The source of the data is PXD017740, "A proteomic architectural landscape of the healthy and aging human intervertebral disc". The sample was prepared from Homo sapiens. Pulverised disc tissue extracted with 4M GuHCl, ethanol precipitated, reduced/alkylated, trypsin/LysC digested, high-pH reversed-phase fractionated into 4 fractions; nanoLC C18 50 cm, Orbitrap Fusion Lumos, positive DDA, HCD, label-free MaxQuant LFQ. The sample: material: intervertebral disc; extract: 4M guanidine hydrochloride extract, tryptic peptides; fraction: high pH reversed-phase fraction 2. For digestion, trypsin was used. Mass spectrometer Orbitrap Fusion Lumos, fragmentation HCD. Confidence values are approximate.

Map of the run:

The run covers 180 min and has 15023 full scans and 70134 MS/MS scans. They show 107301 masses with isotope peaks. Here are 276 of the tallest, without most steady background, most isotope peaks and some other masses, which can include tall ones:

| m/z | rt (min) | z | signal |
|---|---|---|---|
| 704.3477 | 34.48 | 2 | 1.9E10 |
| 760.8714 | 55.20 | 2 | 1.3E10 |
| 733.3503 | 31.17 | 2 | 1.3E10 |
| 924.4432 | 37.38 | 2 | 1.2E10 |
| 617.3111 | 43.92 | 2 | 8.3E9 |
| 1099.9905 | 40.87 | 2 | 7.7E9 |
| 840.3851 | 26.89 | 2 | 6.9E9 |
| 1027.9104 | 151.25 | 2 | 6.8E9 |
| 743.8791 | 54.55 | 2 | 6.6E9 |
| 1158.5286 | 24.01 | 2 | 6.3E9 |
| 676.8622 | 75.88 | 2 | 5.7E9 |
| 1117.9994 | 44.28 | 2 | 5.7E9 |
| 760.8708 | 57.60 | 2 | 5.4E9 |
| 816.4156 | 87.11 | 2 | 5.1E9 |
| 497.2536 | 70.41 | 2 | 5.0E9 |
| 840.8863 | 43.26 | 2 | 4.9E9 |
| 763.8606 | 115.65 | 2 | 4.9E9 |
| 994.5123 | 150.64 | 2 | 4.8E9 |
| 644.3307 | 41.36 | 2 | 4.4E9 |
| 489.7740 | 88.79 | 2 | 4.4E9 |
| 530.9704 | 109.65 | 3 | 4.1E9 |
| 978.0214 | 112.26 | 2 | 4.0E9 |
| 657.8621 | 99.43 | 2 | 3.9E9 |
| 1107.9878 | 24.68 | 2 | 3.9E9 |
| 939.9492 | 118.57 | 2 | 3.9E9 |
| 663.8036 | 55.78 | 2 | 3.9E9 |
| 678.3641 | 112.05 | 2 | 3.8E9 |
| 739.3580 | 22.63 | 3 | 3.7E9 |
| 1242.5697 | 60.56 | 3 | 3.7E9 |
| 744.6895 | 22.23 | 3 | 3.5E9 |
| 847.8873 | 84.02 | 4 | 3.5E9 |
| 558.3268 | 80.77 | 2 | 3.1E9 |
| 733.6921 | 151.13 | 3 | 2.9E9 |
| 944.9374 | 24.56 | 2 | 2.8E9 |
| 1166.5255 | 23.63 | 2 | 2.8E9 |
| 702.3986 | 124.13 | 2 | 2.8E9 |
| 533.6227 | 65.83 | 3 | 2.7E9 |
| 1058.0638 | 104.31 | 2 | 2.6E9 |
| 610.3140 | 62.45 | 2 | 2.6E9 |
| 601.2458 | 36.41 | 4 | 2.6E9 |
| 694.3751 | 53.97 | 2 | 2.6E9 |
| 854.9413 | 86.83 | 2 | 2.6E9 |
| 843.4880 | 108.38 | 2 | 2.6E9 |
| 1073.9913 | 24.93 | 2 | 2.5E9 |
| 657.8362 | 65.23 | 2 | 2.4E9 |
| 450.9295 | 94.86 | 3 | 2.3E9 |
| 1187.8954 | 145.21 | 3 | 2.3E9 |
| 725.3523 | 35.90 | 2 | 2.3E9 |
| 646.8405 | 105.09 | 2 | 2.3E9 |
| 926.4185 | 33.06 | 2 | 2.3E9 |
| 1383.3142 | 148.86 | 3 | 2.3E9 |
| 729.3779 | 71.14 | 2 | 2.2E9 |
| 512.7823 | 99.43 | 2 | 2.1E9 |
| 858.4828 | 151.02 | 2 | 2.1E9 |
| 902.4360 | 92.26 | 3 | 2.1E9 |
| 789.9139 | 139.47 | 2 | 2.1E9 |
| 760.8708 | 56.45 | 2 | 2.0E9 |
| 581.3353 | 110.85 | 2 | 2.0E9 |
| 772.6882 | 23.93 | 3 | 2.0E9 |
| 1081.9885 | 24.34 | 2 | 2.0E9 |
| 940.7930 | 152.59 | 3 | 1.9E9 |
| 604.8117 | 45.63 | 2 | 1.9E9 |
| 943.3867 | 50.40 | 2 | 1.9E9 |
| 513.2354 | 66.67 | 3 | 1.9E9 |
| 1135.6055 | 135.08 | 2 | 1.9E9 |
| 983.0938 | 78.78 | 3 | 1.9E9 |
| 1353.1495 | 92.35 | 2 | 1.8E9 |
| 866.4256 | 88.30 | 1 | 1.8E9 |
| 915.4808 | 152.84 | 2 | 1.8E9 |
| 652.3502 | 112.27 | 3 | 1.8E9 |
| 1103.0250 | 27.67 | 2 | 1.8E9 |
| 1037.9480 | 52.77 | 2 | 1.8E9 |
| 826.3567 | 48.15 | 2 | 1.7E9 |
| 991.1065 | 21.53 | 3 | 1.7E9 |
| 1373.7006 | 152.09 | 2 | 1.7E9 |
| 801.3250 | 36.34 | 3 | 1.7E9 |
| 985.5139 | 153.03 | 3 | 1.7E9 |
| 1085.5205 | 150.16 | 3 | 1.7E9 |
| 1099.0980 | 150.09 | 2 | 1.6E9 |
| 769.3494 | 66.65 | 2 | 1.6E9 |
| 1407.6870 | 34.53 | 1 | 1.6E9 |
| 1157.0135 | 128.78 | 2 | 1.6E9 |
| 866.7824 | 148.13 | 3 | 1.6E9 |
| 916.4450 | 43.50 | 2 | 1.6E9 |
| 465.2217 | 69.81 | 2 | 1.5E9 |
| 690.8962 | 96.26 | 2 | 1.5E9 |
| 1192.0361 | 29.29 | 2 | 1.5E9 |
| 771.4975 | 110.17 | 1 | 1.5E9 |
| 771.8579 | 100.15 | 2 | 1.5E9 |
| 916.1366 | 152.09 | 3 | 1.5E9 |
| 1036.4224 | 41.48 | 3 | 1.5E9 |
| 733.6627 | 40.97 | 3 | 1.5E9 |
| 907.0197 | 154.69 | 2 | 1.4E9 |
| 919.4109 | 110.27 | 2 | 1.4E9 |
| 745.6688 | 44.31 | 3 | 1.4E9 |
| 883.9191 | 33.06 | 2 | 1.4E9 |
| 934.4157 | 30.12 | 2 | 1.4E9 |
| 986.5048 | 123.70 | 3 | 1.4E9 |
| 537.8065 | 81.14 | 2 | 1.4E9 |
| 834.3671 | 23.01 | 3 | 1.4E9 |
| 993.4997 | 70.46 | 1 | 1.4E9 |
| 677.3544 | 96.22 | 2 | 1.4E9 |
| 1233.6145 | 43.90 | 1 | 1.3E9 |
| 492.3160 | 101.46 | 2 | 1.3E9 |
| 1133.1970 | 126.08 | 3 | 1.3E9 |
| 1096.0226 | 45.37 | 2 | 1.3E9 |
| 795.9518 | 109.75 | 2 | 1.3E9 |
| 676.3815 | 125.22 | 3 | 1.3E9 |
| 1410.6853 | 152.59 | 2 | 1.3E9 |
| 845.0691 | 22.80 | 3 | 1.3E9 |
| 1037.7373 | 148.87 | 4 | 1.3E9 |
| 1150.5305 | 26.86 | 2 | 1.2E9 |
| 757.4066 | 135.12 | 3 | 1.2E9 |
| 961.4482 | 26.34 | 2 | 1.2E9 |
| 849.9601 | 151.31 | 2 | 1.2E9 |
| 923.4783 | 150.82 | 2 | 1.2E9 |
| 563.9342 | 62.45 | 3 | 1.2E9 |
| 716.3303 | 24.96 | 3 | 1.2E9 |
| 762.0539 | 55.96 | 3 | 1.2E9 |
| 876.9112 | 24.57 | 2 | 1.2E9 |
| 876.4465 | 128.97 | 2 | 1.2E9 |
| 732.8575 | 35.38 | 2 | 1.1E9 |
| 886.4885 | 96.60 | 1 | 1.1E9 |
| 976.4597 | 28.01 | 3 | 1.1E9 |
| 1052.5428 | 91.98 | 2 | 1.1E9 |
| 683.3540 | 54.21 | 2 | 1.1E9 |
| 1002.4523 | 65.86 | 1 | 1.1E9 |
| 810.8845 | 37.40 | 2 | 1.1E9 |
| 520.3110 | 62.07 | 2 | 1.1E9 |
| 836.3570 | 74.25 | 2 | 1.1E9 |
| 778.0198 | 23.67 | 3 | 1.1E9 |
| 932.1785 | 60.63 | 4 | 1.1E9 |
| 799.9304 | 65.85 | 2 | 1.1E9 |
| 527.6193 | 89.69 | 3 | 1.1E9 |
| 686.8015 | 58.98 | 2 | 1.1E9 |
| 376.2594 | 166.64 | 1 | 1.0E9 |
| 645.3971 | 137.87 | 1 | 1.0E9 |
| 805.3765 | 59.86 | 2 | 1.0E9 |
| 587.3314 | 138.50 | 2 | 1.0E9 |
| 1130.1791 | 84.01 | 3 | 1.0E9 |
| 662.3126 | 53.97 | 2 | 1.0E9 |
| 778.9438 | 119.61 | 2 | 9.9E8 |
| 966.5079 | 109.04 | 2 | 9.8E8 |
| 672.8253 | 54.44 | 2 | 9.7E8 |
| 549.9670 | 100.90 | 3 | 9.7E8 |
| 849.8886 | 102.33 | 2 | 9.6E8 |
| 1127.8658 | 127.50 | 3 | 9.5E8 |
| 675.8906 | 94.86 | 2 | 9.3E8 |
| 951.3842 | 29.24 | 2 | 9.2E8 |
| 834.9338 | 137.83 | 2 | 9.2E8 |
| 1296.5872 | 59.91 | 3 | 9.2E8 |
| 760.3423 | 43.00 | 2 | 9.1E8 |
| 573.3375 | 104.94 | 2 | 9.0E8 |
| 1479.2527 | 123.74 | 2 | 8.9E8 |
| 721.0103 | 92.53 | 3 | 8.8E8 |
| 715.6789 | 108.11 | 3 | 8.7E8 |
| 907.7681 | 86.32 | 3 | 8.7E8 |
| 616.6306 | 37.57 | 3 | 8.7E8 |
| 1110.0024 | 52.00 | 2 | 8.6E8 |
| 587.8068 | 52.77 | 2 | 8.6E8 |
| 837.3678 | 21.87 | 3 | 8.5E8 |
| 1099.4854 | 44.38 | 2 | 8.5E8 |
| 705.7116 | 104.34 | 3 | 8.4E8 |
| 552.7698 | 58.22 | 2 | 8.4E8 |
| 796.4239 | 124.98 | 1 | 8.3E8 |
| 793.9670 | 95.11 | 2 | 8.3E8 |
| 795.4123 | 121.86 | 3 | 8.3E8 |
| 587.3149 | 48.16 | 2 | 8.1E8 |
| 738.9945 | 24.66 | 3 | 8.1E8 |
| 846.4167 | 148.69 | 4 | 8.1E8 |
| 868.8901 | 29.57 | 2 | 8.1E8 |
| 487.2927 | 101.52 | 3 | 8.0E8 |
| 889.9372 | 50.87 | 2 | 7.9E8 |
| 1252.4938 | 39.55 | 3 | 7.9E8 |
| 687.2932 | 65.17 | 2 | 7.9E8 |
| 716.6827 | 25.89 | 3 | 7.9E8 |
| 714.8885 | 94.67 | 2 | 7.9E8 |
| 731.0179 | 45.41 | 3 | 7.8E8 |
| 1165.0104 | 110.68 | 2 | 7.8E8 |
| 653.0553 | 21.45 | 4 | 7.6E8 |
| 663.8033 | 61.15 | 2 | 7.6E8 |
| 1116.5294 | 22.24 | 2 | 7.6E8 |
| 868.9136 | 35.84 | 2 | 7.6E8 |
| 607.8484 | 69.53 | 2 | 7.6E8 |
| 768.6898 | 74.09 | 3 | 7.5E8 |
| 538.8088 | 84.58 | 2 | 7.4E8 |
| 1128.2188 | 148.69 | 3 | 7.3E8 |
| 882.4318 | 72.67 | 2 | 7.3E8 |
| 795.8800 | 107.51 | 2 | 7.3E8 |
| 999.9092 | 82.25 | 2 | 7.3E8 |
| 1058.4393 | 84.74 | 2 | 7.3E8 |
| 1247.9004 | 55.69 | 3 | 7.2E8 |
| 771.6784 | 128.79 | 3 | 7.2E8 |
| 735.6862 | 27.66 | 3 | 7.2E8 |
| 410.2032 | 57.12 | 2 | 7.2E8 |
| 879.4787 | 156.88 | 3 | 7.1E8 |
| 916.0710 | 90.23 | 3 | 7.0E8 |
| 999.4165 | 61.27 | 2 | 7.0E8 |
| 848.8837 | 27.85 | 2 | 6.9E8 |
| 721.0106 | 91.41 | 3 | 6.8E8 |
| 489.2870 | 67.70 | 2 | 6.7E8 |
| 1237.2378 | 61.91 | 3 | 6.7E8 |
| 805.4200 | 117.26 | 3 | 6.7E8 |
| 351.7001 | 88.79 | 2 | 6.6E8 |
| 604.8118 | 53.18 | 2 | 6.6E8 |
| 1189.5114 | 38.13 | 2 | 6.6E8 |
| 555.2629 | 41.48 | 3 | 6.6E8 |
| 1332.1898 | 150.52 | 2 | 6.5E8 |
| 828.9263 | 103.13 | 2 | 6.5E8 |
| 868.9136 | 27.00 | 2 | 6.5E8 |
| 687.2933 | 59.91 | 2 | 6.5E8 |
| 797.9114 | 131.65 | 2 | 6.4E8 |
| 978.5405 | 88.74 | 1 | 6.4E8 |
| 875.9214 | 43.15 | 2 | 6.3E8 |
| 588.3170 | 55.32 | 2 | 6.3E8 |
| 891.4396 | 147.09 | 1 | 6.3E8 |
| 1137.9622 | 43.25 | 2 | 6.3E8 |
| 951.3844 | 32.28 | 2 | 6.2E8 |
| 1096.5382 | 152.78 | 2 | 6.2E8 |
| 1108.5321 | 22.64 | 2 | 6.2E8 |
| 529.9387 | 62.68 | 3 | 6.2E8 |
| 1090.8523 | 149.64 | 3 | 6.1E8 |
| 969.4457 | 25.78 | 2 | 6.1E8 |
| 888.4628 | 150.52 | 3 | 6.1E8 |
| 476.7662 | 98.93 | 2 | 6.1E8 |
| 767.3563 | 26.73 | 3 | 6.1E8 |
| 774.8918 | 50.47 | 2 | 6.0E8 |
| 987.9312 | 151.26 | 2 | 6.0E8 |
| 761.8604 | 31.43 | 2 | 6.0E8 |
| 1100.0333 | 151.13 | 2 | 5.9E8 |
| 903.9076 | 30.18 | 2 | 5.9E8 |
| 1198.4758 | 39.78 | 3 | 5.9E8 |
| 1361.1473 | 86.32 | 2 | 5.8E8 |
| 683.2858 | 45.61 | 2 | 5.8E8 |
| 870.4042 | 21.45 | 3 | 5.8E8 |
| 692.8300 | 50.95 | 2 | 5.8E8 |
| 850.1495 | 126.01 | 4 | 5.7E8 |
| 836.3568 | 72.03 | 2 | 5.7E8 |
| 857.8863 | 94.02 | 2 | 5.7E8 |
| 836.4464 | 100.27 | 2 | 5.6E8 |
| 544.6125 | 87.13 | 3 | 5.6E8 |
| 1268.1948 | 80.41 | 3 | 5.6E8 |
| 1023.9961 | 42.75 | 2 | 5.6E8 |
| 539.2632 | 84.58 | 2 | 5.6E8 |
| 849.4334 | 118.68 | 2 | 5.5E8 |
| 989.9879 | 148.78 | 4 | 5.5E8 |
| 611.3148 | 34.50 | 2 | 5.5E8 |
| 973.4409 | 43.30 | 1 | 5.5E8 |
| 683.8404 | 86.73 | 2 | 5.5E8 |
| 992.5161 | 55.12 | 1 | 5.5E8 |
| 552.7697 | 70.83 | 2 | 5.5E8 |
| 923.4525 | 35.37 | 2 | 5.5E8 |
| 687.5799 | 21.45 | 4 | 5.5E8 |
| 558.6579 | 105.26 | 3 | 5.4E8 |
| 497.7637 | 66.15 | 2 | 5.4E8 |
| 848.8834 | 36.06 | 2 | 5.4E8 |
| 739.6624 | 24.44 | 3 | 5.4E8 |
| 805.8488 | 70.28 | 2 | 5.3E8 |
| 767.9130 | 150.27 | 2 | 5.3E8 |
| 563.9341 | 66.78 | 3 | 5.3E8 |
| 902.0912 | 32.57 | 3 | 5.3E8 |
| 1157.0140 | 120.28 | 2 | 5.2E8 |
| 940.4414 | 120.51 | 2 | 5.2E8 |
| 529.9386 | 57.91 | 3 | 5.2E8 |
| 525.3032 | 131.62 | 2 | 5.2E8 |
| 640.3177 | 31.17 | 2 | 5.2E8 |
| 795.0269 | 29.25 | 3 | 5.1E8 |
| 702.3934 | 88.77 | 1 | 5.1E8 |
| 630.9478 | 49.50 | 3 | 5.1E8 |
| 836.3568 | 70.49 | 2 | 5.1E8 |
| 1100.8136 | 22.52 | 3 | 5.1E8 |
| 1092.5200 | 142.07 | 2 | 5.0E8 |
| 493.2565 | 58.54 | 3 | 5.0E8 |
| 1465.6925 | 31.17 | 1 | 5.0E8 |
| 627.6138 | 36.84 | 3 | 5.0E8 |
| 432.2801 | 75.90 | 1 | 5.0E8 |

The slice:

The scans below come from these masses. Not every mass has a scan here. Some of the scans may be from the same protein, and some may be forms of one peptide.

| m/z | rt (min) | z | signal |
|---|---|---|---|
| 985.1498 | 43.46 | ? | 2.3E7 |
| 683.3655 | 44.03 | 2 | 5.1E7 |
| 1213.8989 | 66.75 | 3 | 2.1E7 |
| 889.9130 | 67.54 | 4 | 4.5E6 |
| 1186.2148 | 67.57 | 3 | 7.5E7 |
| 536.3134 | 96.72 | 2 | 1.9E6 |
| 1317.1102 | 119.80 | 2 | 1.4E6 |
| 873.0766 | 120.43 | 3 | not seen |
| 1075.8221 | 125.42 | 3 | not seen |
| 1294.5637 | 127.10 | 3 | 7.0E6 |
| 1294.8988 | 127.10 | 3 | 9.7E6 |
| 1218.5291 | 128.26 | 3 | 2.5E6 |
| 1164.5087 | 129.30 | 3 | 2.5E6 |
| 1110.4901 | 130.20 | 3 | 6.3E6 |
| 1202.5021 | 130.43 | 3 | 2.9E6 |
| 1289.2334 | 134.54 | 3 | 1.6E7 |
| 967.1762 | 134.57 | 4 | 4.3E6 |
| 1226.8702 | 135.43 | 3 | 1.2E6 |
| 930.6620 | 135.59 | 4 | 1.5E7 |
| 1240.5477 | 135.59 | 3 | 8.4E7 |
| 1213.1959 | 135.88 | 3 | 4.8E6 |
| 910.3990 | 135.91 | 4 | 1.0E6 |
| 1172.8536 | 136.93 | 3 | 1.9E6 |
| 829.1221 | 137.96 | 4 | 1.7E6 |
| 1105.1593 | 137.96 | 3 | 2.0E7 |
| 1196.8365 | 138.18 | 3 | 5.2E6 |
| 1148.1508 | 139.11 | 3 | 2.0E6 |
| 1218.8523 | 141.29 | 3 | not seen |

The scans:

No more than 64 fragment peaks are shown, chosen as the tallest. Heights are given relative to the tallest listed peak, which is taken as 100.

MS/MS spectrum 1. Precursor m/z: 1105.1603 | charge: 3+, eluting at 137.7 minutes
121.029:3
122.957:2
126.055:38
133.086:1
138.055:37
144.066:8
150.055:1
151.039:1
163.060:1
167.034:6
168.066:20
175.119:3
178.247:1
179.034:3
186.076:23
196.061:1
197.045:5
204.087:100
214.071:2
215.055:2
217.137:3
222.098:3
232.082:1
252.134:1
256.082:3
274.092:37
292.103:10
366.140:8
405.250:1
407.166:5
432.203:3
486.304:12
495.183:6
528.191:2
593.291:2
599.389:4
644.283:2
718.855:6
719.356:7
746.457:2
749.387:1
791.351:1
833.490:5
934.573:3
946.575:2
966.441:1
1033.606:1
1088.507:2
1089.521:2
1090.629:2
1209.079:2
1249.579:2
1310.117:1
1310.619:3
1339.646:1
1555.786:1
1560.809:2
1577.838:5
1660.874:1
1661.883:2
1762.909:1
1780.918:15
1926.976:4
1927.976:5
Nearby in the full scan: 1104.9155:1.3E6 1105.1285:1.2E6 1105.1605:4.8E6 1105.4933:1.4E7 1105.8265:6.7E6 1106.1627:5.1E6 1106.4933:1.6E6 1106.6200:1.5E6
Peak annotations: y1 = 175.119; y4 = 486.304; y5 = 599.389; y6 = 746.457; y7 = 833.490; y8 = 946.575; y9 = 1033.606; y10 = 1090.629; a2 = 217.137; ox HexNAc fragment = 138.055; ox HexNAc fragment = 144.066; ox HexNAc-2H2O = 168.066; ox HexNAc-H2O = 186.076; ox HexNAc = 204.087; ox NeuAc-H2O = 274.092; ox NeuAc = 292.103; ox HexHexNAc = 366.140; ox Hex2HexNAc = 528.191; Y0 = 1577.838; Y1 = 1780.918; Y1+Fuc = 1926.976; Y1+Fuc isotope = 1927.976
Sequence: MIEN(HexNAc4Hex3Fuc1NeuAc1)GSLSFLPTLR
Confidence: 90%
Runners-up: none found
Protein: Biglycan (BGN, P21810)

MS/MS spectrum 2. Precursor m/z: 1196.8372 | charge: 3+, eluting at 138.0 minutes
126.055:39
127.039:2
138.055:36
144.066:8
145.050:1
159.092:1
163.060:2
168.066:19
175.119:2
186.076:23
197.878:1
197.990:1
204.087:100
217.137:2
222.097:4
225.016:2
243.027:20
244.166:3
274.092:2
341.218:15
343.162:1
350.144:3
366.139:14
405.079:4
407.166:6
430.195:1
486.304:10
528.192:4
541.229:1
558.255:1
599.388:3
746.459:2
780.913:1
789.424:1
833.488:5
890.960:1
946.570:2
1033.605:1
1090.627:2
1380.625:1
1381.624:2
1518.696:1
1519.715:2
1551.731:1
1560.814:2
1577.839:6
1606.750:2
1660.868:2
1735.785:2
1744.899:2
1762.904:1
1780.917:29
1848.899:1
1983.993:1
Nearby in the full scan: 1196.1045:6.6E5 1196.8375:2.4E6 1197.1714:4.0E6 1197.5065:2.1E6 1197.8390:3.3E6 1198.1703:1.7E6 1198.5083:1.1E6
Peak annotations: y1 = 175.119; y4 = 486.304; y5 = 599.388; y6 = 746.459; y7 = 833.488; y8 = 946.570; y9 = 1033.605; y10 = 1090.627; a2 = 217.137; ox HexNAc fragment = 138.055; ox HexNAc fragment = 144.066; ox HexNAc-2H2O = 168.066; ox HexNAc-H2O = 186.076; ox HexNAc = 204.087; ox HexHexNAc = 366.139; ox Hex2HexNAc = 528.192; Y0 2+ = 789.424; Y1 2+ = 890.960; Y0 = 1577.839; Y1 = 1780.917; Y2 = 1983.993
Sequence: MIENGSLSFLPTLR with an N-glycan of about 2011 Da, composition not settled
Confidence: 90%
Runners-up: none found
Protein: Biglycan (BGN, P21810)

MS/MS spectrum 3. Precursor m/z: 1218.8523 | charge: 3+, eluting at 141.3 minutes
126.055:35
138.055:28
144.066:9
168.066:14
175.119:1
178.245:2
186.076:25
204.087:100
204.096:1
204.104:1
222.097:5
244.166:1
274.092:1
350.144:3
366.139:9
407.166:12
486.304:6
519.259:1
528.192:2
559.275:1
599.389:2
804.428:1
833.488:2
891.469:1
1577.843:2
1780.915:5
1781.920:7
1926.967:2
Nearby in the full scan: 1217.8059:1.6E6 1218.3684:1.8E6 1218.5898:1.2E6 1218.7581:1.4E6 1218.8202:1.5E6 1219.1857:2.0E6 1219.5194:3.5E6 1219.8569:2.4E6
Peak annotations: y1 = 175.119; y4 = 486.304; y5 = 599.389; y7 = 833.488; ox HexNAc fragment = 138.055; ox HexNAc fragment = 144.066; ox HexNAc-2H2O = 168.066; ox HexNAc-H2O = 186.076; ox HexNAc = 204.087; ox NeuAc-H2O = 274.092; ox HexHexNAc = 366.139; ox Hex2HexNAc = 528.192; Y0 = 1577.843; Y1 = 1780.915; Y1 isotope = 1781.920
Sequence: MIENGSLSFLPTLR carrying about 2076 Da of N-glycan of unsettled composition, taking the precursor as the M+1 isotope peak
Confidence: 90%
Runners-up: none found
Protein: Biglycan (BGN, P21810)

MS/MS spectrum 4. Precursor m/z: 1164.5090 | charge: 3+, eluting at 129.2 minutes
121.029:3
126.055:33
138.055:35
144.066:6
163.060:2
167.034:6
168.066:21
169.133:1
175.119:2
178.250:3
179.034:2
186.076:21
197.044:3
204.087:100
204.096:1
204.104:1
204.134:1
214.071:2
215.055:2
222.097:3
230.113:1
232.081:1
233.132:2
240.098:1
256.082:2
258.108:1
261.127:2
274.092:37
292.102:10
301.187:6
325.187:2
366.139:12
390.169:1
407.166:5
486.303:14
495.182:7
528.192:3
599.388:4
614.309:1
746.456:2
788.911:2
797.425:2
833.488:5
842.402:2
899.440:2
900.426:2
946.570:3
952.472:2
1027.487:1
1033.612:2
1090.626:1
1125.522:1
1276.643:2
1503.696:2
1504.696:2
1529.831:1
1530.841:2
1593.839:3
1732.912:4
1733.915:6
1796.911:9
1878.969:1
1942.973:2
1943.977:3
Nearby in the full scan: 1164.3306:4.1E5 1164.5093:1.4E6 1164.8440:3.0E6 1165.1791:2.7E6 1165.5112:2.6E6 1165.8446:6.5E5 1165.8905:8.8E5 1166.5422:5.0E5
Peak annotations: y1 = 175.119; y4 = 486.303; y5 = 599.388; y6 = 746.456; y7 = 833.488; y8 = 946.570; y9 = 1033.612; y10 = 1090.626; b2 = 261.127; b3 = 390.169; a2 = 233.132; ox HexNAc fragment = 138.055; ox HexNAc fragment = 144.066; ox HexNAc-2H2O = 168.066; ox HexNAc-H2O = 186.076; ox HexNAc = 204.087; ox NeuAc-H2O = 274.092; ox NeuAc = 292.102; ox HexHexNAc = 366.139; ox Hex2HexNAc = 528.192; Y0 2+ = 797.425; Y0 = 1593.839; Y1 = 1796.911; Y1+Fuc = 1942.973; Y1+Fuc isotope = 1943.977
Sequence: M(ox)IEN(HexNAc4Hex4Fuc1NeuAc1)GSLSFLPTLR
Confidence: 90%
Runners-up: none found
Protein: Biglycan (BGN, P21810)

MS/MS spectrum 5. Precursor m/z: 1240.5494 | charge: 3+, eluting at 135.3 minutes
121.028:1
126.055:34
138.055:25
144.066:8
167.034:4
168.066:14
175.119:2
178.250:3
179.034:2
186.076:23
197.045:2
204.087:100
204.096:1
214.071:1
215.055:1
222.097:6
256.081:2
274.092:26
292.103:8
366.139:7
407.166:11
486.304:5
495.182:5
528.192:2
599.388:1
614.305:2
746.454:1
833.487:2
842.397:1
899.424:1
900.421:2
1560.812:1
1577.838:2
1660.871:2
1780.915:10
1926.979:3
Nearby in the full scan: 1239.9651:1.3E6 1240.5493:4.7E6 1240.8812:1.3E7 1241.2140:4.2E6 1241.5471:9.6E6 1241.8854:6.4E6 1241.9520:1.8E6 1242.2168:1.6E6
Peak annotations: y1 = 175.119; y4 = 486.304; y5 = 599.388; y6 = 746.454; y7 = 833.487; ox HexNAc fragment = 138.055; ox HexNAc fragment = 144.066; ox HexNAc-2H2O = 168.066; ox HexNAc-H2O = 186.076; ox HexNAc = 204.087; ox NeuAc-H2O = 274.092; ox NeuAc = 292.103; ox HexHexNAc = 366.139; ox Hex2HexNAc = 528.192; Y0 = 1577.838; Y1 = 1780.915; Y1+Fuc = 1926.979
Sequence: MIEN(HexNAc6Hex3Fuc1NeuAc1)GSLSFLPTLR
Confidence: 90%
Runners-up: none found
Protein: Biglycan (BGN, P21810)

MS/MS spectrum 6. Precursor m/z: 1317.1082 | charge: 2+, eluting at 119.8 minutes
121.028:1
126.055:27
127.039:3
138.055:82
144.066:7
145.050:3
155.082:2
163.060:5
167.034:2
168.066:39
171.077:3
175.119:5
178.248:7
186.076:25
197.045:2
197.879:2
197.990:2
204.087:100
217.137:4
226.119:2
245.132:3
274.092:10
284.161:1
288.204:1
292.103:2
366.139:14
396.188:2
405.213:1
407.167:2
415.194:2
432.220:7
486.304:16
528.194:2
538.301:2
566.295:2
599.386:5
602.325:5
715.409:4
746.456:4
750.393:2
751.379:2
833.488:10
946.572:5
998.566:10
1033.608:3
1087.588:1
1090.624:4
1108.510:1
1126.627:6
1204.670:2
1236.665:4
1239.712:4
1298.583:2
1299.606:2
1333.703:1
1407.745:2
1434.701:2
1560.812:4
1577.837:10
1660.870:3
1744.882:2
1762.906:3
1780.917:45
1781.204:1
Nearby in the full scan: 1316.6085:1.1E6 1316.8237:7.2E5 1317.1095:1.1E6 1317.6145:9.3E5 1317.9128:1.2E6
Peak annotations: y1 = 175.119; y2 = 288.204; y4 = 486.304; y5 = 599.386; y6 = 746.456; y7 = 833.488; y8 = 946.572; y9 = 1033.608; y10 = 1090.624; y11 = 1204.670; y12 = 1333.703; b2 = 245.132; a2 = 217.137; ox HexNAc fragment = 138.055; ox HexNAc fragment = 144.066; ox HexNAc-2H2O = 168.066; ox HexNAc-H2O = 186.076; ox HexNAc = 204.087; ox HexHexNAc = 366.139; ox Hex2HexNAc = 528.194; Y0 = 1577.837; Y1 = 1780.917
Sequence: MIENGSLSFLPTLR plus an N-glycan near 1054 Da; its composition is open, taking the precursor as the M+1 isotope peak
Confidence: 90%
Runners-up: none found
Protein: Biglycan (BGN, P21810)

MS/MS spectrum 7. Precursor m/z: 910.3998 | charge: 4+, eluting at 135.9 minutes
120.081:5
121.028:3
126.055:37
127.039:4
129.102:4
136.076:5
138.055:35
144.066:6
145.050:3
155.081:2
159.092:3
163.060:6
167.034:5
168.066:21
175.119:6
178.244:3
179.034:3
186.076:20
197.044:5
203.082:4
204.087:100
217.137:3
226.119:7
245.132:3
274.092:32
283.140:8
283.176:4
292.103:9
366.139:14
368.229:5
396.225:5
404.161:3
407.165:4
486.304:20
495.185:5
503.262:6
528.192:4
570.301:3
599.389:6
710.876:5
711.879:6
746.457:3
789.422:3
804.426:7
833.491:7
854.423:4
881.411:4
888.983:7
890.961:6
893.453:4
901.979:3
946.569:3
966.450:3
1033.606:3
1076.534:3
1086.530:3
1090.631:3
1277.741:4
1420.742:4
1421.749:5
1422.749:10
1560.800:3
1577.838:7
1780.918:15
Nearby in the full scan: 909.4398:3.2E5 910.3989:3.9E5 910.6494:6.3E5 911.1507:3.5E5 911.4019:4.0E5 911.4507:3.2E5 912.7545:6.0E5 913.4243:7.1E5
Peak annotations: y1 = 175.119; y4 = 486.304; y5 = 599.389; y6 = 746.457; y7 = 833.491; y8 = 946.569; y9 = 1033.606; y10 = 1090.631; b2 = 245.132; a2 = 217.137; ox HexNAc fragment = 138.055; ox HexNAc fragment = 144.066; ox HexNAc-2H2O = 168.066; ox HexNAc-H2O = 186.076; ox HexNAc = 204.087; ox HexHexNAc = 366.139; ox Hex2HexNAc = 528.192; Y0 2+ = 789.422; Y1 2+ = 890.961; Y0 = 1577.838; Y1 = 1780.918; Imm-F = 120.081
Sequence: MIENGSLSFLPTLR with an N-glycan of about 2061 Da, composition not settled
Confidence: 90%
Runners-up: none found
Protein: Biglycan (BGN, P21810)

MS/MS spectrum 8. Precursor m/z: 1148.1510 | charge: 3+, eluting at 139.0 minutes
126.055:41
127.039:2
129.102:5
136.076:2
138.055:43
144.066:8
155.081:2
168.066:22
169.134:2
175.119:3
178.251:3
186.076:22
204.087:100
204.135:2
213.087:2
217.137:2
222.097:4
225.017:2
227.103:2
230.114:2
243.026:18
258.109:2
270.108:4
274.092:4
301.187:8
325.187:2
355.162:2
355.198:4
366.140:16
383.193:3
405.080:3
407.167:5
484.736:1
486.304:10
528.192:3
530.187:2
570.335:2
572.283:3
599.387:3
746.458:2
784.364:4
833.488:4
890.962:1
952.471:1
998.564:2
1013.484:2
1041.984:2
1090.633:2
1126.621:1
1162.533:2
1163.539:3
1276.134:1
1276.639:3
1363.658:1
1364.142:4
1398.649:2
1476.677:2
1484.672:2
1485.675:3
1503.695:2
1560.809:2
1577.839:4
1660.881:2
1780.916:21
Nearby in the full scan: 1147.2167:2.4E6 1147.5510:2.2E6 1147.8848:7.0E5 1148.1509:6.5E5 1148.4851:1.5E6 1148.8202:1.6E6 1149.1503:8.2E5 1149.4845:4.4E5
Peak annotations: y1 = 175.119; y4 = 486.304; y5 = 599.387; y6 = 746.458; y7 = 833.488; y10 = 1090.633; a2 = 217.137; ox HexNAc fragment = 138.055; ox HexNAc fragment = 144.066; ox HexNAc-2H2O = 168.066; ox HexNAc-H2O = 186.076; ox HexNAc = 204.087; ox HexHexNAc = 366.140; ox Hex2HexNAc = 528.192; Y1 2+ = 890.962; Y0 = 1577.839; Y1 = 1780.916
Sequence: MIENGSLSFLPTLR carrying about 1865 Da of N-glycan of unsettled composition
Confidence: 90%
Runners-up: none found
Protein: Biglycan (BGN, P21810)

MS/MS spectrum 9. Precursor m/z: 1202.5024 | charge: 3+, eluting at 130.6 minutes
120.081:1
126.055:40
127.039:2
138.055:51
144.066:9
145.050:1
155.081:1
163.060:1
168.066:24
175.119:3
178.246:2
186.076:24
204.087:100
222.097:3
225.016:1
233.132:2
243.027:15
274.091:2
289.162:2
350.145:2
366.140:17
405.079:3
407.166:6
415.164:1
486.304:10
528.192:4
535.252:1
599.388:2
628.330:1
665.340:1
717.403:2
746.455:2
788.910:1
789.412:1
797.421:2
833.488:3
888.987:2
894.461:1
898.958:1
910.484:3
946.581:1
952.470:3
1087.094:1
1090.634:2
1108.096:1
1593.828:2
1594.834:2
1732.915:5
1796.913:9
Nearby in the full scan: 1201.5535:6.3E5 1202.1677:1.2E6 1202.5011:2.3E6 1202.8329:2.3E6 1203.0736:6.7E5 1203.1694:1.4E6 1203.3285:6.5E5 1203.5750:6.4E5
Peak annotations: y1 = 175.119; y4 = 486.304; y5 = 599.388; y6 = 746.455; y7 = 833.488; y8 = 946.581; y10 = 1090.634; a2 = 233.132; ox HexNAc fragment = 138.055; ox HexNAc fragment = 144.066; ox HexNAc-2H2O = 168.066; ox HexNAc-H2O = 186.076; ox HexNAc = 204.087; ox HexHexNAc = 366.140; ox Hex2HexNAc = 528.192; Y0 2+ = 797.421; Y1 2+ = 898.958; Y0 = 1593.828; Y1 = 1796.913; Imm-F = 120.081; Y0 isotope = 1594.834
Sequence: M(ox)IENGSLSFLPTLR carrying about 2011 Da of N-glycan of unsettled composition, taking the precursor as the M+1 isotope peak
Confidence: 90%
Runners-up: none found
Protein: Biglycan (BGN, P21810)

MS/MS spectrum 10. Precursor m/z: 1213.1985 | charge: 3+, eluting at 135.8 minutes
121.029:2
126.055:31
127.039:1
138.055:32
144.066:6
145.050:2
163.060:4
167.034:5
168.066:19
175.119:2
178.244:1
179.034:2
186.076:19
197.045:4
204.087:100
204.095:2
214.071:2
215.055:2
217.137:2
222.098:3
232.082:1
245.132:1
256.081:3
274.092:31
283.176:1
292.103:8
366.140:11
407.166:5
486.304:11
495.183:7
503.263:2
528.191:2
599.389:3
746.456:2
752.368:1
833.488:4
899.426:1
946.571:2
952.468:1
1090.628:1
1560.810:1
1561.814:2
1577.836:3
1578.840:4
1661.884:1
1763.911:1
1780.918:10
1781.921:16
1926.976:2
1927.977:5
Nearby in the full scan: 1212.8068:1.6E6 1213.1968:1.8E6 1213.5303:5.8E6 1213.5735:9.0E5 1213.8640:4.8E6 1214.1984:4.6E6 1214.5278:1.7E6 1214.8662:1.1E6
Peak annotations: y1 = 175.119; y4 = 486.304; y5 = 599.389; y6 = 746.456; y7 = 833.488; y8 = 946.571; y10 = 1090.628; b2 = 245.132; a2 = 217.137; ox HexNAc fragment = 138.055; ox HexNAc fragment = 144.066; ox HexNAc-2H2O = 168.066; ox HexNAc-H2O = 186.076; ox HexNAc = 204.087; ox NeuAc-H2O = 274.092; ox NeuAc = 292.103; ox HexHexNAc = 366.140; ox Hex2HexNAc = 528.191; Y0 = 1577.836; Y1 = 1780.918; Y1+Fuc = 1926.976; Y0 isotope = 1578.840; Y1 isotope = 1781.921; Y1+Fuc isotope = 1927.977
Sequence: MIEN(HexNAc4Hex5Fuc1NeuAc1)GSLSFLPTLR
Confidence: 90%
Runners-up: none found
Protein: Biglycan (BGN, P21810)

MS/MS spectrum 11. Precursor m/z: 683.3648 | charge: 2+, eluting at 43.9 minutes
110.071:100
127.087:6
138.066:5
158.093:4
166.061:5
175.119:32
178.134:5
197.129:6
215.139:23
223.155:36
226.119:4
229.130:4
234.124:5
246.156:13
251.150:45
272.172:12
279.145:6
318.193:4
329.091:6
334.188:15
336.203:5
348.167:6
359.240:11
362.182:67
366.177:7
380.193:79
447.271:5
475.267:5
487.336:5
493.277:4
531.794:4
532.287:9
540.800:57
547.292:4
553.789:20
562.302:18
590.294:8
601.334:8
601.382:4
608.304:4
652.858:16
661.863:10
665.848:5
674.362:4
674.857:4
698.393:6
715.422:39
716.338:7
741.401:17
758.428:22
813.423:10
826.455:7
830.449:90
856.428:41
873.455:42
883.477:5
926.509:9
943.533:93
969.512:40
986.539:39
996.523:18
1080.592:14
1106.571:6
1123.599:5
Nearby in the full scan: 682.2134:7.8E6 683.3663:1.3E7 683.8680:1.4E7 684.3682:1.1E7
Peak annotations: none
Sequence: no reliable match

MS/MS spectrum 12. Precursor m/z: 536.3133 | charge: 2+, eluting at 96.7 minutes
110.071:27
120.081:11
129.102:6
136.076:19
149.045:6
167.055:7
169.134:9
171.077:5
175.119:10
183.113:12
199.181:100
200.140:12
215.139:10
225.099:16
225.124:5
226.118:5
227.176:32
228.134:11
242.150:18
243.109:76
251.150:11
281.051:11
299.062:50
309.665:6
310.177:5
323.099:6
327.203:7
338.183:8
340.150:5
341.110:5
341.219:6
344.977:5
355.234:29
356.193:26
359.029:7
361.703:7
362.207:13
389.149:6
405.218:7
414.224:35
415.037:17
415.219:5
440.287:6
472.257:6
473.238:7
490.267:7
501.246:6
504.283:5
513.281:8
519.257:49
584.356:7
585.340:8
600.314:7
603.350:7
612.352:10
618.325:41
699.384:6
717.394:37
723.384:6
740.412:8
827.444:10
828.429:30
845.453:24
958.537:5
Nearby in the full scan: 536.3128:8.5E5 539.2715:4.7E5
Peak annotations: y2 = 243.109; y3 = 356.193; y4 = 519.257; y5 = 618.325; y5 2+ = 309.665; y6 = 717.394; y7 = 845.453; y8 = 958.537; b2 = 227.176; b3 = 355.234; y2-H2O = 225.099; y3-H2O = 338.183; y4-H2O = 501.246; y5-H2O = 600.314; y6-H2O = 699.384; y7-H2O = 827.444; y7-NH3 = 828.429; y7-H2O 2+ = 414.224; a2 = 199.181; internal QV-CO = 200.140; internal QV = 228.134; internal LQ = 242.150; internal LH = 251.150; internal QVV = 327.203; internal LQV = 341.219; internal VVY = 362.207; internal LQVV = 440.287; internal QVVY = 490.267; internal VYLH = 513.281; Imm-H = 110.071; Imm-Y = 136.076
Sequence: LLQVVYLHS
Confidence: 99%
Runners-up: none found
Protein: Biglycan (BGN, P21810)

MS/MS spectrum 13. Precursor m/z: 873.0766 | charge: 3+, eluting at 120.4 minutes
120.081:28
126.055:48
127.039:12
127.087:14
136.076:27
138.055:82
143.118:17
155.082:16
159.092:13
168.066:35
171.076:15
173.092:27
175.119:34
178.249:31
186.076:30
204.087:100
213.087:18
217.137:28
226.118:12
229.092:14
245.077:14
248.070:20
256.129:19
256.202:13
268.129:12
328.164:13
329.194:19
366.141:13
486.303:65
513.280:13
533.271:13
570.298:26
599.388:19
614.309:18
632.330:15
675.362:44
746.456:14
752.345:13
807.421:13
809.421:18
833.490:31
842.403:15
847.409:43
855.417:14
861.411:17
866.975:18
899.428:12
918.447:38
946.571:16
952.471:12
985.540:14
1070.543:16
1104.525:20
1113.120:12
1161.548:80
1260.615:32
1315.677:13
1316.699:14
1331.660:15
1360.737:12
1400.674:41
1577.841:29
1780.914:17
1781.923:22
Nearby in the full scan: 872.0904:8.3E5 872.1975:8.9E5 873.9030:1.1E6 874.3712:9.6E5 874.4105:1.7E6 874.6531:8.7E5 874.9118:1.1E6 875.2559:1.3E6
Peak annotations: y1 = 175.119; y4 = 486.303; y5 = 599.388; y6 = 746.456; y7 = 833.490; y8 = 946.571; a2 = 217.137; ox HexNAc fragment = 138.055; ox HexNAc-2H2O = 168.066; ox HexNAc-H2O = 186.076; ox HexNAc = 204.087; ox HexHexNAc = 366.141; Y0 = 1577.841; Y1 = 1780.914; Imm-F = 120.081; Y1 isotope = 1781.923
Sequence: MIENGSLSFLPTLR with an N-glycan of about 1038 Da, composition not settled, taking the precursor as the M+1 isotope peak
Confidence: 90%
Runners-up: none found
Protein: Biglycan (BGN, P21810)

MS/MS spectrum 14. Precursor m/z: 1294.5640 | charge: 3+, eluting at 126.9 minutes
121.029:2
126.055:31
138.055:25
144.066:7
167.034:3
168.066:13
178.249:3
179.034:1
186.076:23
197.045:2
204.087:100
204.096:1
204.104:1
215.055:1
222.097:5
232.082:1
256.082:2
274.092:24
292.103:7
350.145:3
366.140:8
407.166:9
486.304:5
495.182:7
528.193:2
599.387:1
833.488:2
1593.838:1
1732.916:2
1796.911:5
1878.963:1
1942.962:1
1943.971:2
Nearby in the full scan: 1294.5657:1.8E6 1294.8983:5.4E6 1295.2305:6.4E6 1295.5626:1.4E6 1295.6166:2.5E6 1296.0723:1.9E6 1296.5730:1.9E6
Peak annotations: y4 = 486.304; y5 = 599.387; y7 = 833.488; ox HexNAc fragment = 138.055; ox HexNAc fragment = 144.066; ox HexNAc-2H2O = 168.066; ox HexNAc-H2O = 186.076; ox HexNAc = 204.087; ox NeuAc-H2O = 274.092; ox NeuAc = 292.103; ox HexHexNAc = 366.140; ox Hex2HexNAc = 528.193; Y0 = 1593.838; Y1 = 1796.911; Y1+Fuc = 1942.962; Y1+Fuc isotope = 1943.971
Sequence: M(ox)IENGSLSFLPTLR plus an N-glycan near 2288 Da; its composition is open
Confidence: 90%
Runners-up: none found
Protein: Biglycan (BGN, P21810)

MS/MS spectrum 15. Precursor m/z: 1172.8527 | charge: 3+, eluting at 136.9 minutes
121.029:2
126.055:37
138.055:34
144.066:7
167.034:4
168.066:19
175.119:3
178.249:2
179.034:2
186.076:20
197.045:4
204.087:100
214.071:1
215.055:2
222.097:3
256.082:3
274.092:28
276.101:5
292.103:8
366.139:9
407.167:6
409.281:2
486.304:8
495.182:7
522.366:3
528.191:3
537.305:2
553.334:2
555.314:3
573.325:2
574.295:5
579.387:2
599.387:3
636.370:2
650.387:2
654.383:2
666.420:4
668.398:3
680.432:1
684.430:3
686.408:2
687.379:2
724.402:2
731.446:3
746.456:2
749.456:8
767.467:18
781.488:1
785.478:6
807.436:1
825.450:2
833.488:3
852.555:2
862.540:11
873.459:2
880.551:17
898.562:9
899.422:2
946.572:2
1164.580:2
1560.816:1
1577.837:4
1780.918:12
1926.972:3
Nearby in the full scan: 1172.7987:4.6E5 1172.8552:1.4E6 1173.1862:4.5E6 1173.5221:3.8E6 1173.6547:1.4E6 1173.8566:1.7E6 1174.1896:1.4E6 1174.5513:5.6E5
Peak annotations: y1 = 175.119; y4 = 486.304; y5 = 599.387; y6 = 746.456; y7 = 833.488; y8 = 946.572; y10-NH3 2+ = 537.305; ox HexNAc fragment = 138.055; ox HexNAc fragment = 144.066; ox HexNAc-2H2O = 168.066; ox HexNAc-H2O = 186.076; ox HexNAc = 204.087; ox NeuAc-H2O = 274.092; ox NeuAc = 292.103; ox HexHexNAc = 366.139; ox Hex2HexNAc = 528.191; Y0 = 1577.837; Y1 = 1780.918; Y1+Fuc = 1926.972
Sequence: MIEN(HexNAc5Hex3Fuc1NeuAc1)GSLSFLPTLR
Confidence: 90%
Runners-up: none found
Protein: Biglycan (BGN, P21810)

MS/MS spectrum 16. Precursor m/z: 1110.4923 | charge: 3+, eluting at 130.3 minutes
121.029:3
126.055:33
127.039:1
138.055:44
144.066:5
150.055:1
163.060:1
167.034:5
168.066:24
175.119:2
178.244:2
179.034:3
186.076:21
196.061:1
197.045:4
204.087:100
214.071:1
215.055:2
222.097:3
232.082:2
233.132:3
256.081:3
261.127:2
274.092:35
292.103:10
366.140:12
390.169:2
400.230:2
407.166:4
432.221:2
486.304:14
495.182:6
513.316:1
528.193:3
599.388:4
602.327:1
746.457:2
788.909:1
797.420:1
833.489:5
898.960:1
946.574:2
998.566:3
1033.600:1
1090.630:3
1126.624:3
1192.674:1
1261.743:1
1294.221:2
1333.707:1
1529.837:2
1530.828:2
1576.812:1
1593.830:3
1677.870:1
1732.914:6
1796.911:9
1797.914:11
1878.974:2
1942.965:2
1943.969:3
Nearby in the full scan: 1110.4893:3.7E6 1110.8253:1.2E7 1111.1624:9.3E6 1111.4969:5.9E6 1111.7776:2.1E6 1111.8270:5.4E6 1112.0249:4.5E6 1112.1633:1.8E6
Peak annotations: y1 = 175.119; y4 = 486.304; y5 = 599.388; y6 = 746.457; y7 = 833.489; y8 = 946.574; y9 = 1033.600; y10 = 1090.630; y12 = 1333.707; b2 = 261.127; b3 = 390.169; a2 = 233.132; ox HexNAc fragment = 138.055; ox HexNAc fragment = 144.066; ox HexNAc-2H2O = 168.066; ox HexNAc-H2O = 186.076; ox HexNAc = 204.087; ox NeuAc-H2O = 274.092; ox NeuAc = 292.103; ox HexHexNAc = 366.140; ox Hex2HexNAc = 528.193; Y0 2+ = 797.420; Y1 2+ = 898.960; Y0 = 1593.830; Y1 = 1796.911; Y1+Fuc = 1942.965; Y1 isotope = 1797.914; Y1+Fuc isotope = 1943.969
Sequence: M(ox)IEN(HexNAc4Hex3Fuc1NeuAc1)GSLSFLPTLR
Confidence: 90%
Runners-up: none found
Protein: Biglycan (BGN, P21810)

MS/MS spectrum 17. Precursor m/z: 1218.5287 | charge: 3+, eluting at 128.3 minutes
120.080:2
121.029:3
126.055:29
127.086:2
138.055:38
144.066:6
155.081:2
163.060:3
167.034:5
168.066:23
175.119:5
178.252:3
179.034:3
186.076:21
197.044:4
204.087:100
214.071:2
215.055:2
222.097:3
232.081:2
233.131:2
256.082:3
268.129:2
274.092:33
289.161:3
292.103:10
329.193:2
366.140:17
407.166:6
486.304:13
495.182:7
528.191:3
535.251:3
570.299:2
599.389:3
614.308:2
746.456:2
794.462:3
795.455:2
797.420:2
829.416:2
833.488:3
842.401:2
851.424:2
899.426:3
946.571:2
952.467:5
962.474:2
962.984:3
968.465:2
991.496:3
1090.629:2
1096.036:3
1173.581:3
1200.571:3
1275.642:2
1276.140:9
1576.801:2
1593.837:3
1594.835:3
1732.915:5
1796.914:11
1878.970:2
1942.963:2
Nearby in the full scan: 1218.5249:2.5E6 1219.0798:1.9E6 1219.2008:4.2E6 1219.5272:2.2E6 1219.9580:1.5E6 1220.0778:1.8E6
Peak annotations: y1 = 175.119; y4 = 486.304; y5 = 599.389; y6 = 746.456; y7 = 833.488; y8 = 946.571; y10 = 1090.629; a2 = 233.131; ox HexNAc fragment = 138.055; ox HexNAc fragment = 144.066; ox HexNAc-2H2O = 168.066; ox HexNAc-H2O = 186.076; ox HexNAc = 204.087; ox NeuAc-H2O = 274.092; ox NeuAc = 292.103; ox HexHexNAc = 366.140; ox Hex2HexNAc = 528.191; Y0 2+ = 797.420; Y0 = 1593.837; Y1 = 1796.914; Y1+Fuc = 1942.963; Imm-F = 120.080; Y0 isotope = 1594.835
Sequence: M(ox)IEN(HexNAc4Hex5Fuc1NeuAc1)GSLSFLPTLR
Confidence: 90%
Runners-up: none found
Protein: Biglycan (BGN, P21810)

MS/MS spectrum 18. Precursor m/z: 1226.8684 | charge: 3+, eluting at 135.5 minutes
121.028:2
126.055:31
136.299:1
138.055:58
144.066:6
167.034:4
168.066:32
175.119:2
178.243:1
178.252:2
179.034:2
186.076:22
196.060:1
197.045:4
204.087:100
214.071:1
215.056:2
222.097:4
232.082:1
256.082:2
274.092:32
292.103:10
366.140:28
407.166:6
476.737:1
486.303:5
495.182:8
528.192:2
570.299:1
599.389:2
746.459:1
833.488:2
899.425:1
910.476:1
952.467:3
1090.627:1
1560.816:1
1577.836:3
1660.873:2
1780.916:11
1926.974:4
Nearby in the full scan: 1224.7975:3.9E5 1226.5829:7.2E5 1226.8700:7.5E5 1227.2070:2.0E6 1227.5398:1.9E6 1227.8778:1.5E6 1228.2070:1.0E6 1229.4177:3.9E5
Peak annotations: y1 = 175.119; y4 = 486.303; y5 = 599.389; y6 = 746.459; y7 = 833.488; y10 = 1090.627; ox HexNAc fragment = 138.055; ox HexNAc fragment = 144.066; ox HexNAc-2H2O = 168.066; ox HexNAc-H2O = 186.076; ox HexNAc = 204.087; ox NeuAc-H2O = 274.092; ox NeuAc = 292.103; ox HexHexNAc = 366.140; ox Hex2HexNAc = 528.192; Y0 = 1577.836; Y1 = 1780.916; Y1+Fuc = 1926.974
Sequence: MIEN(HexNAc5Hex4Fuc1NeuAc1)GSLSFLPTLR
Confidence: 90%
Runners-up: none found
Protein: Biglycan (BGN, P21810)

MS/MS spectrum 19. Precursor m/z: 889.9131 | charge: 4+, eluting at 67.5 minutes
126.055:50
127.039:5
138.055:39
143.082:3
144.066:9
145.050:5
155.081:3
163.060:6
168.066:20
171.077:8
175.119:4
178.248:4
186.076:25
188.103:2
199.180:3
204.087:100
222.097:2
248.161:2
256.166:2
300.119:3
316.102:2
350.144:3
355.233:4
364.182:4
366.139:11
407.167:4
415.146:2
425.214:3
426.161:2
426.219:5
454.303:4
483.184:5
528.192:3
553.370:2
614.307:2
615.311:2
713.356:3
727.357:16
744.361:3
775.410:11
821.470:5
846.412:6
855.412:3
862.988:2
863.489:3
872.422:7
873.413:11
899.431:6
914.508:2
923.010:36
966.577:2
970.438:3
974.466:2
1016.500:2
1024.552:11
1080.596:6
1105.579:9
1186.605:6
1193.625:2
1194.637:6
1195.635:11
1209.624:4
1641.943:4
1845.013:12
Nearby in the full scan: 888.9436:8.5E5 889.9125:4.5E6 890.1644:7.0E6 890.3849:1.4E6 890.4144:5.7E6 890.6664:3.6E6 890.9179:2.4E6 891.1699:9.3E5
Peak annotations: y2 = 248.161; b3 = 355.233; b4 = 454.303; b5 = 553.370; b8 = 966.577; a2 = 199.180; ox HexNAc fragment = 138.055; ox HexNAc fragment = 144.066; ox HexNAc-2H2O = 168.066; ox HexNAc-H2O = 186.076; ox HexNAc = 204.087; ox HexHexNAc = 366.139; ox Hex2HexNAc = 528.192; Y0 2+ = 821.470; Y1 2+ = 923.010; Y2 2+ = 1024.552; Y3 2+ = 1105.579; Y4 2+ = 1186.605; Y0 = 1641.943; Y1 = 1845.013
Sequence: LLQVVYLHSNNITK plus an N-glycan near 1915 Da; its composition is open
Confidence: 90%
Runners-up: none found
Protein: Biglycan (BGN, P21810)

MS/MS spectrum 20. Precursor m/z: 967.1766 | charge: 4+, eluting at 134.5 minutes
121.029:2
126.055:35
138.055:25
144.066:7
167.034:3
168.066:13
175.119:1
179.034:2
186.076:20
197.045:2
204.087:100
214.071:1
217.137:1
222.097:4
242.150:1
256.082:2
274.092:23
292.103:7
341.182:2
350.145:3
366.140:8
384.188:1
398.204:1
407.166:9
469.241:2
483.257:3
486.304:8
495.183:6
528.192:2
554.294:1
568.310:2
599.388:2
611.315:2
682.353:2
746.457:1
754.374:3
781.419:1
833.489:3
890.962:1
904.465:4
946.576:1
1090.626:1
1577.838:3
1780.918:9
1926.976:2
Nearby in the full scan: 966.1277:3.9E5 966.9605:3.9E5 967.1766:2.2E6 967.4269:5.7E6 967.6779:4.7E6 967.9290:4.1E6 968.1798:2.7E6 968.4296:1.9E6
Peak annotations: y1 = 175.119; y4 = 486.304; y5 = 599.388; y6 = 746.457; y7 = 833.489; y8 = 946.576; y10 = 1090.626; a2 = 217.137; ox HexNAc fragment = 138.055; ox HexNAc fragment = 144.066; ox HexNAc-2H2O = 168.066; ox HexNAc-H2O = 186.076; ox HexNAc = 204.087; ox NeuAc-H2O = 274.092; ox NeuAc = 292.103; ox HexHexNAc = 366.140; ox Hex2HexNAc = 528.192; Y1 2+ = 890.962; Y0 = 1577.838; Y1 = 1780.918; Y1+Fuc = 1926.976
Sequence: MIENGSLSFLPTLR plus an N-glycan near 2288 Da; its composition is open
Confidence: 90%
Runners-up: none found
Protein: Biglycan (BGN, P21810)

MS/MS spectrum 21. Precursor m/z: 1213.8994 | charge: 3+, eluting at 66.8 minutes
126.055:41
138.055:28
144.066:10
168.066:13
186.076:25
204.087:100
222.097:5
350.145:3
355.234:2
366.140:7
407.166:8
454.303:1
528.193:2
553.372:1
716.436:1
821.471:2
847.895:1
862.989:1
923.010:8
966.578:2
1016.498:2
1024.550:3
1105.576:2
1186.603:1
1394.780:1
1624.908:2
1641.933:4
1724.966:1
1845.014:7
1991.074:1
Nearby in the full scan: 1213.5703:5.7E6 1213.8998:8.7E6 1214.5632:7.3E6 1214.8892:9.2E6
Peak annotations: b3 = 355.234; b4 = 454.303; b5 = 553.372; b6 = 716.436; b8 = 966.578; b12 = 1394.780; ox HexNAc fragment = 138.055; ox HexNAc fragment = 144.066; ox HexNAc-2H2O = 168.066; ox HexNAc-H2O = 186.076; ox HexNAc = 204.087; ox HexHexNAc = 366.140; ox Hex2HexNAc = 528.193; Y0 2+ = 821.471; Y1 2+ = 923.010; Y2 2+ = 1024.550; Y3 2+ = 1105.576; Y4 2+ = 1186.603; Y0 = 1641.933; Y1 = 1845.014; Y1+Fuc = 1991.074
Sequence: LLQVVYLHSNNITK plus an N-glycan near 1997 Da; its composition is open, taking the precursor as the M+1 isotope peak
Confidence: 90%
Runners-up: none found
Protein: Biglycan (BGN, P21810)

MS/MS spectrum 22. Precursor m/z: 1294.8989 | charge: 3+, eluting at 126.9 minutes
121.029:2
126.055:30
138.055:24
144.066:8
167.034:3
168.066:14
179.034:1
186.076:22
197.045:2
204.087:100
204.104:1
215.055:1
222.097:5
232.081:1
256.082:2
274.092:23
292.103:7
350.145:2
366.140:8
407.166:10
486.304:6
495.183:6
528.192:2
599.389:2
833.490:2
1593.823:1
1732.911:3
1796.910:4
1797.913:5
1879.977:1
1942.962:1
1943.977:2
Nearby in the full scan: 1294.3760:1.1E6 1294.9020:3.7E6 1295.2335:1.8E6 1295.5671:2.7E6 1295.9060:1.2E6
Peak annotations: y4 = 486.304; y5 = 599.389; y7 = 833.490; ox HexNAc fragment = 138.055; ox HexNAc fragment = 144.066; ox HexNAc-2H2O = 168.066; ox HexNAc-H2O = 186.076; ox HexNAc = 204.087; ox NeuAc-H2O = 274.092; ox NeuAc = 292.103; ox HexHexNAc = 366.140; ox Hex2HexNAc = 528.192; Y0 = 1593.823; Y1 = 1796.910; Y1+Fuc = 1942.962; Y1 isotope = 1797.913; Y1+Fuc isotope = 1943.977
Sequence: M(ox)IENGSLSFLPTLR carrying about 2288 Da of N-glycan of unsettled composition, taking the precursor as the M+1 isotope peak
Confidence: 90%
Runners-up: none found
Protein: Biglycan (BGN, P21810)

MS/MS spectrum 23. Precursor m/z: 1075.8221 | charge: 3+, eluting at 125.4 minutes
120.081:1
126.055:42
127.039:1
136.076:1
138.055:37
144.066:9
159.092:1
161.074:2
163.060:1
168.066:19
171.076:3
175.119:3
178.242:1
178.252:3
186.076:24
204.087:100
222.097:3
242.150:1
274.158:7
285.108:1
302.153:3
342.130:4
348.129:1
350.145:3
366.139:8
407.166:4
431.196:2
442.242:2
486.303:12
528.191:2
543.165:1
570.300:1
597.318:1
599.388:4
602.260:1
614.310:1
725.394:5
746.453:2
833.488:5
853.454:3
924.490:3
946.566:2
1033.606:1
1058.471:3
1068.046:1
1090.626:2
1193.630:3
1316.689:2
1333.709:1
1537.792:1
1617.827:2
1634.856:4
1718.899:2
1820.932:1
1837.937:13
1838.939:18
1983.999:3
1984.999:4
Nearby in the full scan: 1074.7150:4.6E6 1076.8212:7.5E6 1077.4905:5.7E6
Peak annotations: none
Sequence: no peptide assigned

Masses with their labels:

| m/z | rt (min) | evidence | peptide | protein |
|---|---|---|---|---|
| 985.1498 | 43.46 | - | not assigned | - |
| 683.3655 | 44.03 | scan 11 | not assigned | - |
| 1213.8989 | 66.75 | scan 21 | LLQVVYLHSNNITK carrying about 1997 Da of N-glycan of unsettled composition, taking the precursor as the M+1 isotope peak | BGN |
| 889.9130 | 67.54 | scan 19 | LLQVVYLHSNNITK carrying about 1915 Da of N-glycan of unsettled composition | BGN |
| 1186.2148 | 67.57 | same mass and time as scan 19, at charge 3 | LLQVVYLHSNNITK carrying about 1915 Da of N-glycan of unsettled composition | BGN |
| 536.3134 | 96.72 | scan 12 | LLQVVYLHS | BGN |
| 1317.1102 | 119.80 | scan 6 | MIENGSLSFLPTLR with an N-glycan of about 1054 Da, composition not settled, taking the precursor as the M+1 isotope peak | BGN |
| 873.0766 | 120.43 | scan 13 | MIENGSLSFLPTLR with an N-glycan of about 1038 Da, composition not settled, taking the precursor as the M+1 isotope peak | BGN |
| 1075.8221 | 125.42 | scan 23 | not assigned | - |
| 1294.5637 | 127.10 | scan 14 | M(ox)IENGSLSFLPTLR with an N-glycan of about 2288 Da, composition not settled | BGN |
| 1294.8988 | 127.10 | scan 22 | M(ox)IENGSLSFLPTLR, glycosylated (about 2288 Da of glycan, composition uncertain), taking the precursor as the M+1 isotope peak | BGN |
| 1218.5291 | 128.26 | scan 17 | M(ox)IEN(HexNAc4Hex5Fuc1NeuAc1)GSLSFLPTLR | BGN |
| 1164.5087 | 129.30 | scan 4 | M(ox)IEN(HexNAc4Hex4Fuc1NeuAc1)GSLSFLPTLR | BGN |
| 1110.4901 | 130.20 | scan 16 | M(ox)IEN(HexNAc4Hex3Fuc1NeuAc1)GSLSFLPTLR | BGN |
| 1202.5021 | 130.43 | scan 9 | M(ox)IENGSLSFLPTLR carrying about 2011 Da of N-glycan of unsettled composition, taking the precursor as the M+1 isotope peak | BGN |
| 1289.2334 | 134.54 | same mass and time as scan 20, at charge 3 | MIENGSLSFLPTLR carrying about 2288 Da of N-glycan of unsettled composition | BGN |
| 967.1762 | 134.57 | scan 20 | MIENGSLSFLPTLR, glycosylated (about 2288 Da of glycan, composition uncertain) | BGN |
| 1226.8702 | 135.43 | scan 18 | MIEN(HexNAc5Hex4Fuc1NeuAc1)GSLSFLPTLR | BGN |
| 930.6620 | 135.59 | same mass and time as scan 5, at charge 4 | MIEN(HexNAc6Hex3Fuc1NeuAc1)GSLSFLPTLR | BGN |
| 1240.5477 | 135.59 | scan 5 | MIEN(HexNAc6Hex3Fuc1NeuAc1)GSLSFLPTLR | BGN |
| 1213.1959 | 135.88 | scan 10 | MIEN(HexNAc4Hex5Fuc1NeuAc1)GSLSFLPTLR | BGN |
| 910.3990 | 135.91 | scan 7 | MIENGSLSFLPTLR with an N-glycan of about 2061 Da, composition not settled | BGN |
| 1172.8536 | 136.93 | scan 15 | MIEN(HexNAc5Hex3Fuc1NeuAc1)GSLSFLPTLR | BGN |
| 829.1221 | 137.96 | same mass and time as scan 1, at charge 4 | MIEN(HexNAc4Hex3Fuc1NeuAc1)GSLSFLPTLR | BGN |
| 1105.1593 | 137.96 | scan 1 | MIEN(HexNAc4Hex3Fuc1NeuAc1)GSLSFLPTLR | BGN |
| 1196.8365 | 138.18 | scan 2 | MIENGSLSFLPTLR with an N-glycan of about 2011 Da, composition not settled | BGN |
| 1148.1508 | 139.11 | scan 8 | MIENGSLSFLPTLR carrying about 1865 Da of N-glycan of unsettled composition | BGN |
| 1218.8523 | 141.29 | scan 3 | MIENGSLSFLPTLR, glycosylated (about 2076 Da of glycan, composition uncertain), taking the precursor as the M+1 isotope peak | BGN |

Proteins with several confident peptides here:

- Scans 1, 2, 3, 4, 5, 6, 7, 8, 9, 10, 12, 13, 14, 15, 16, 17, 18, 19, 20, 21 and 22: 3 peptides of Biglycan (BGN, P21810). These scans cover residues 267-280 and 301-314 of its 368 residues.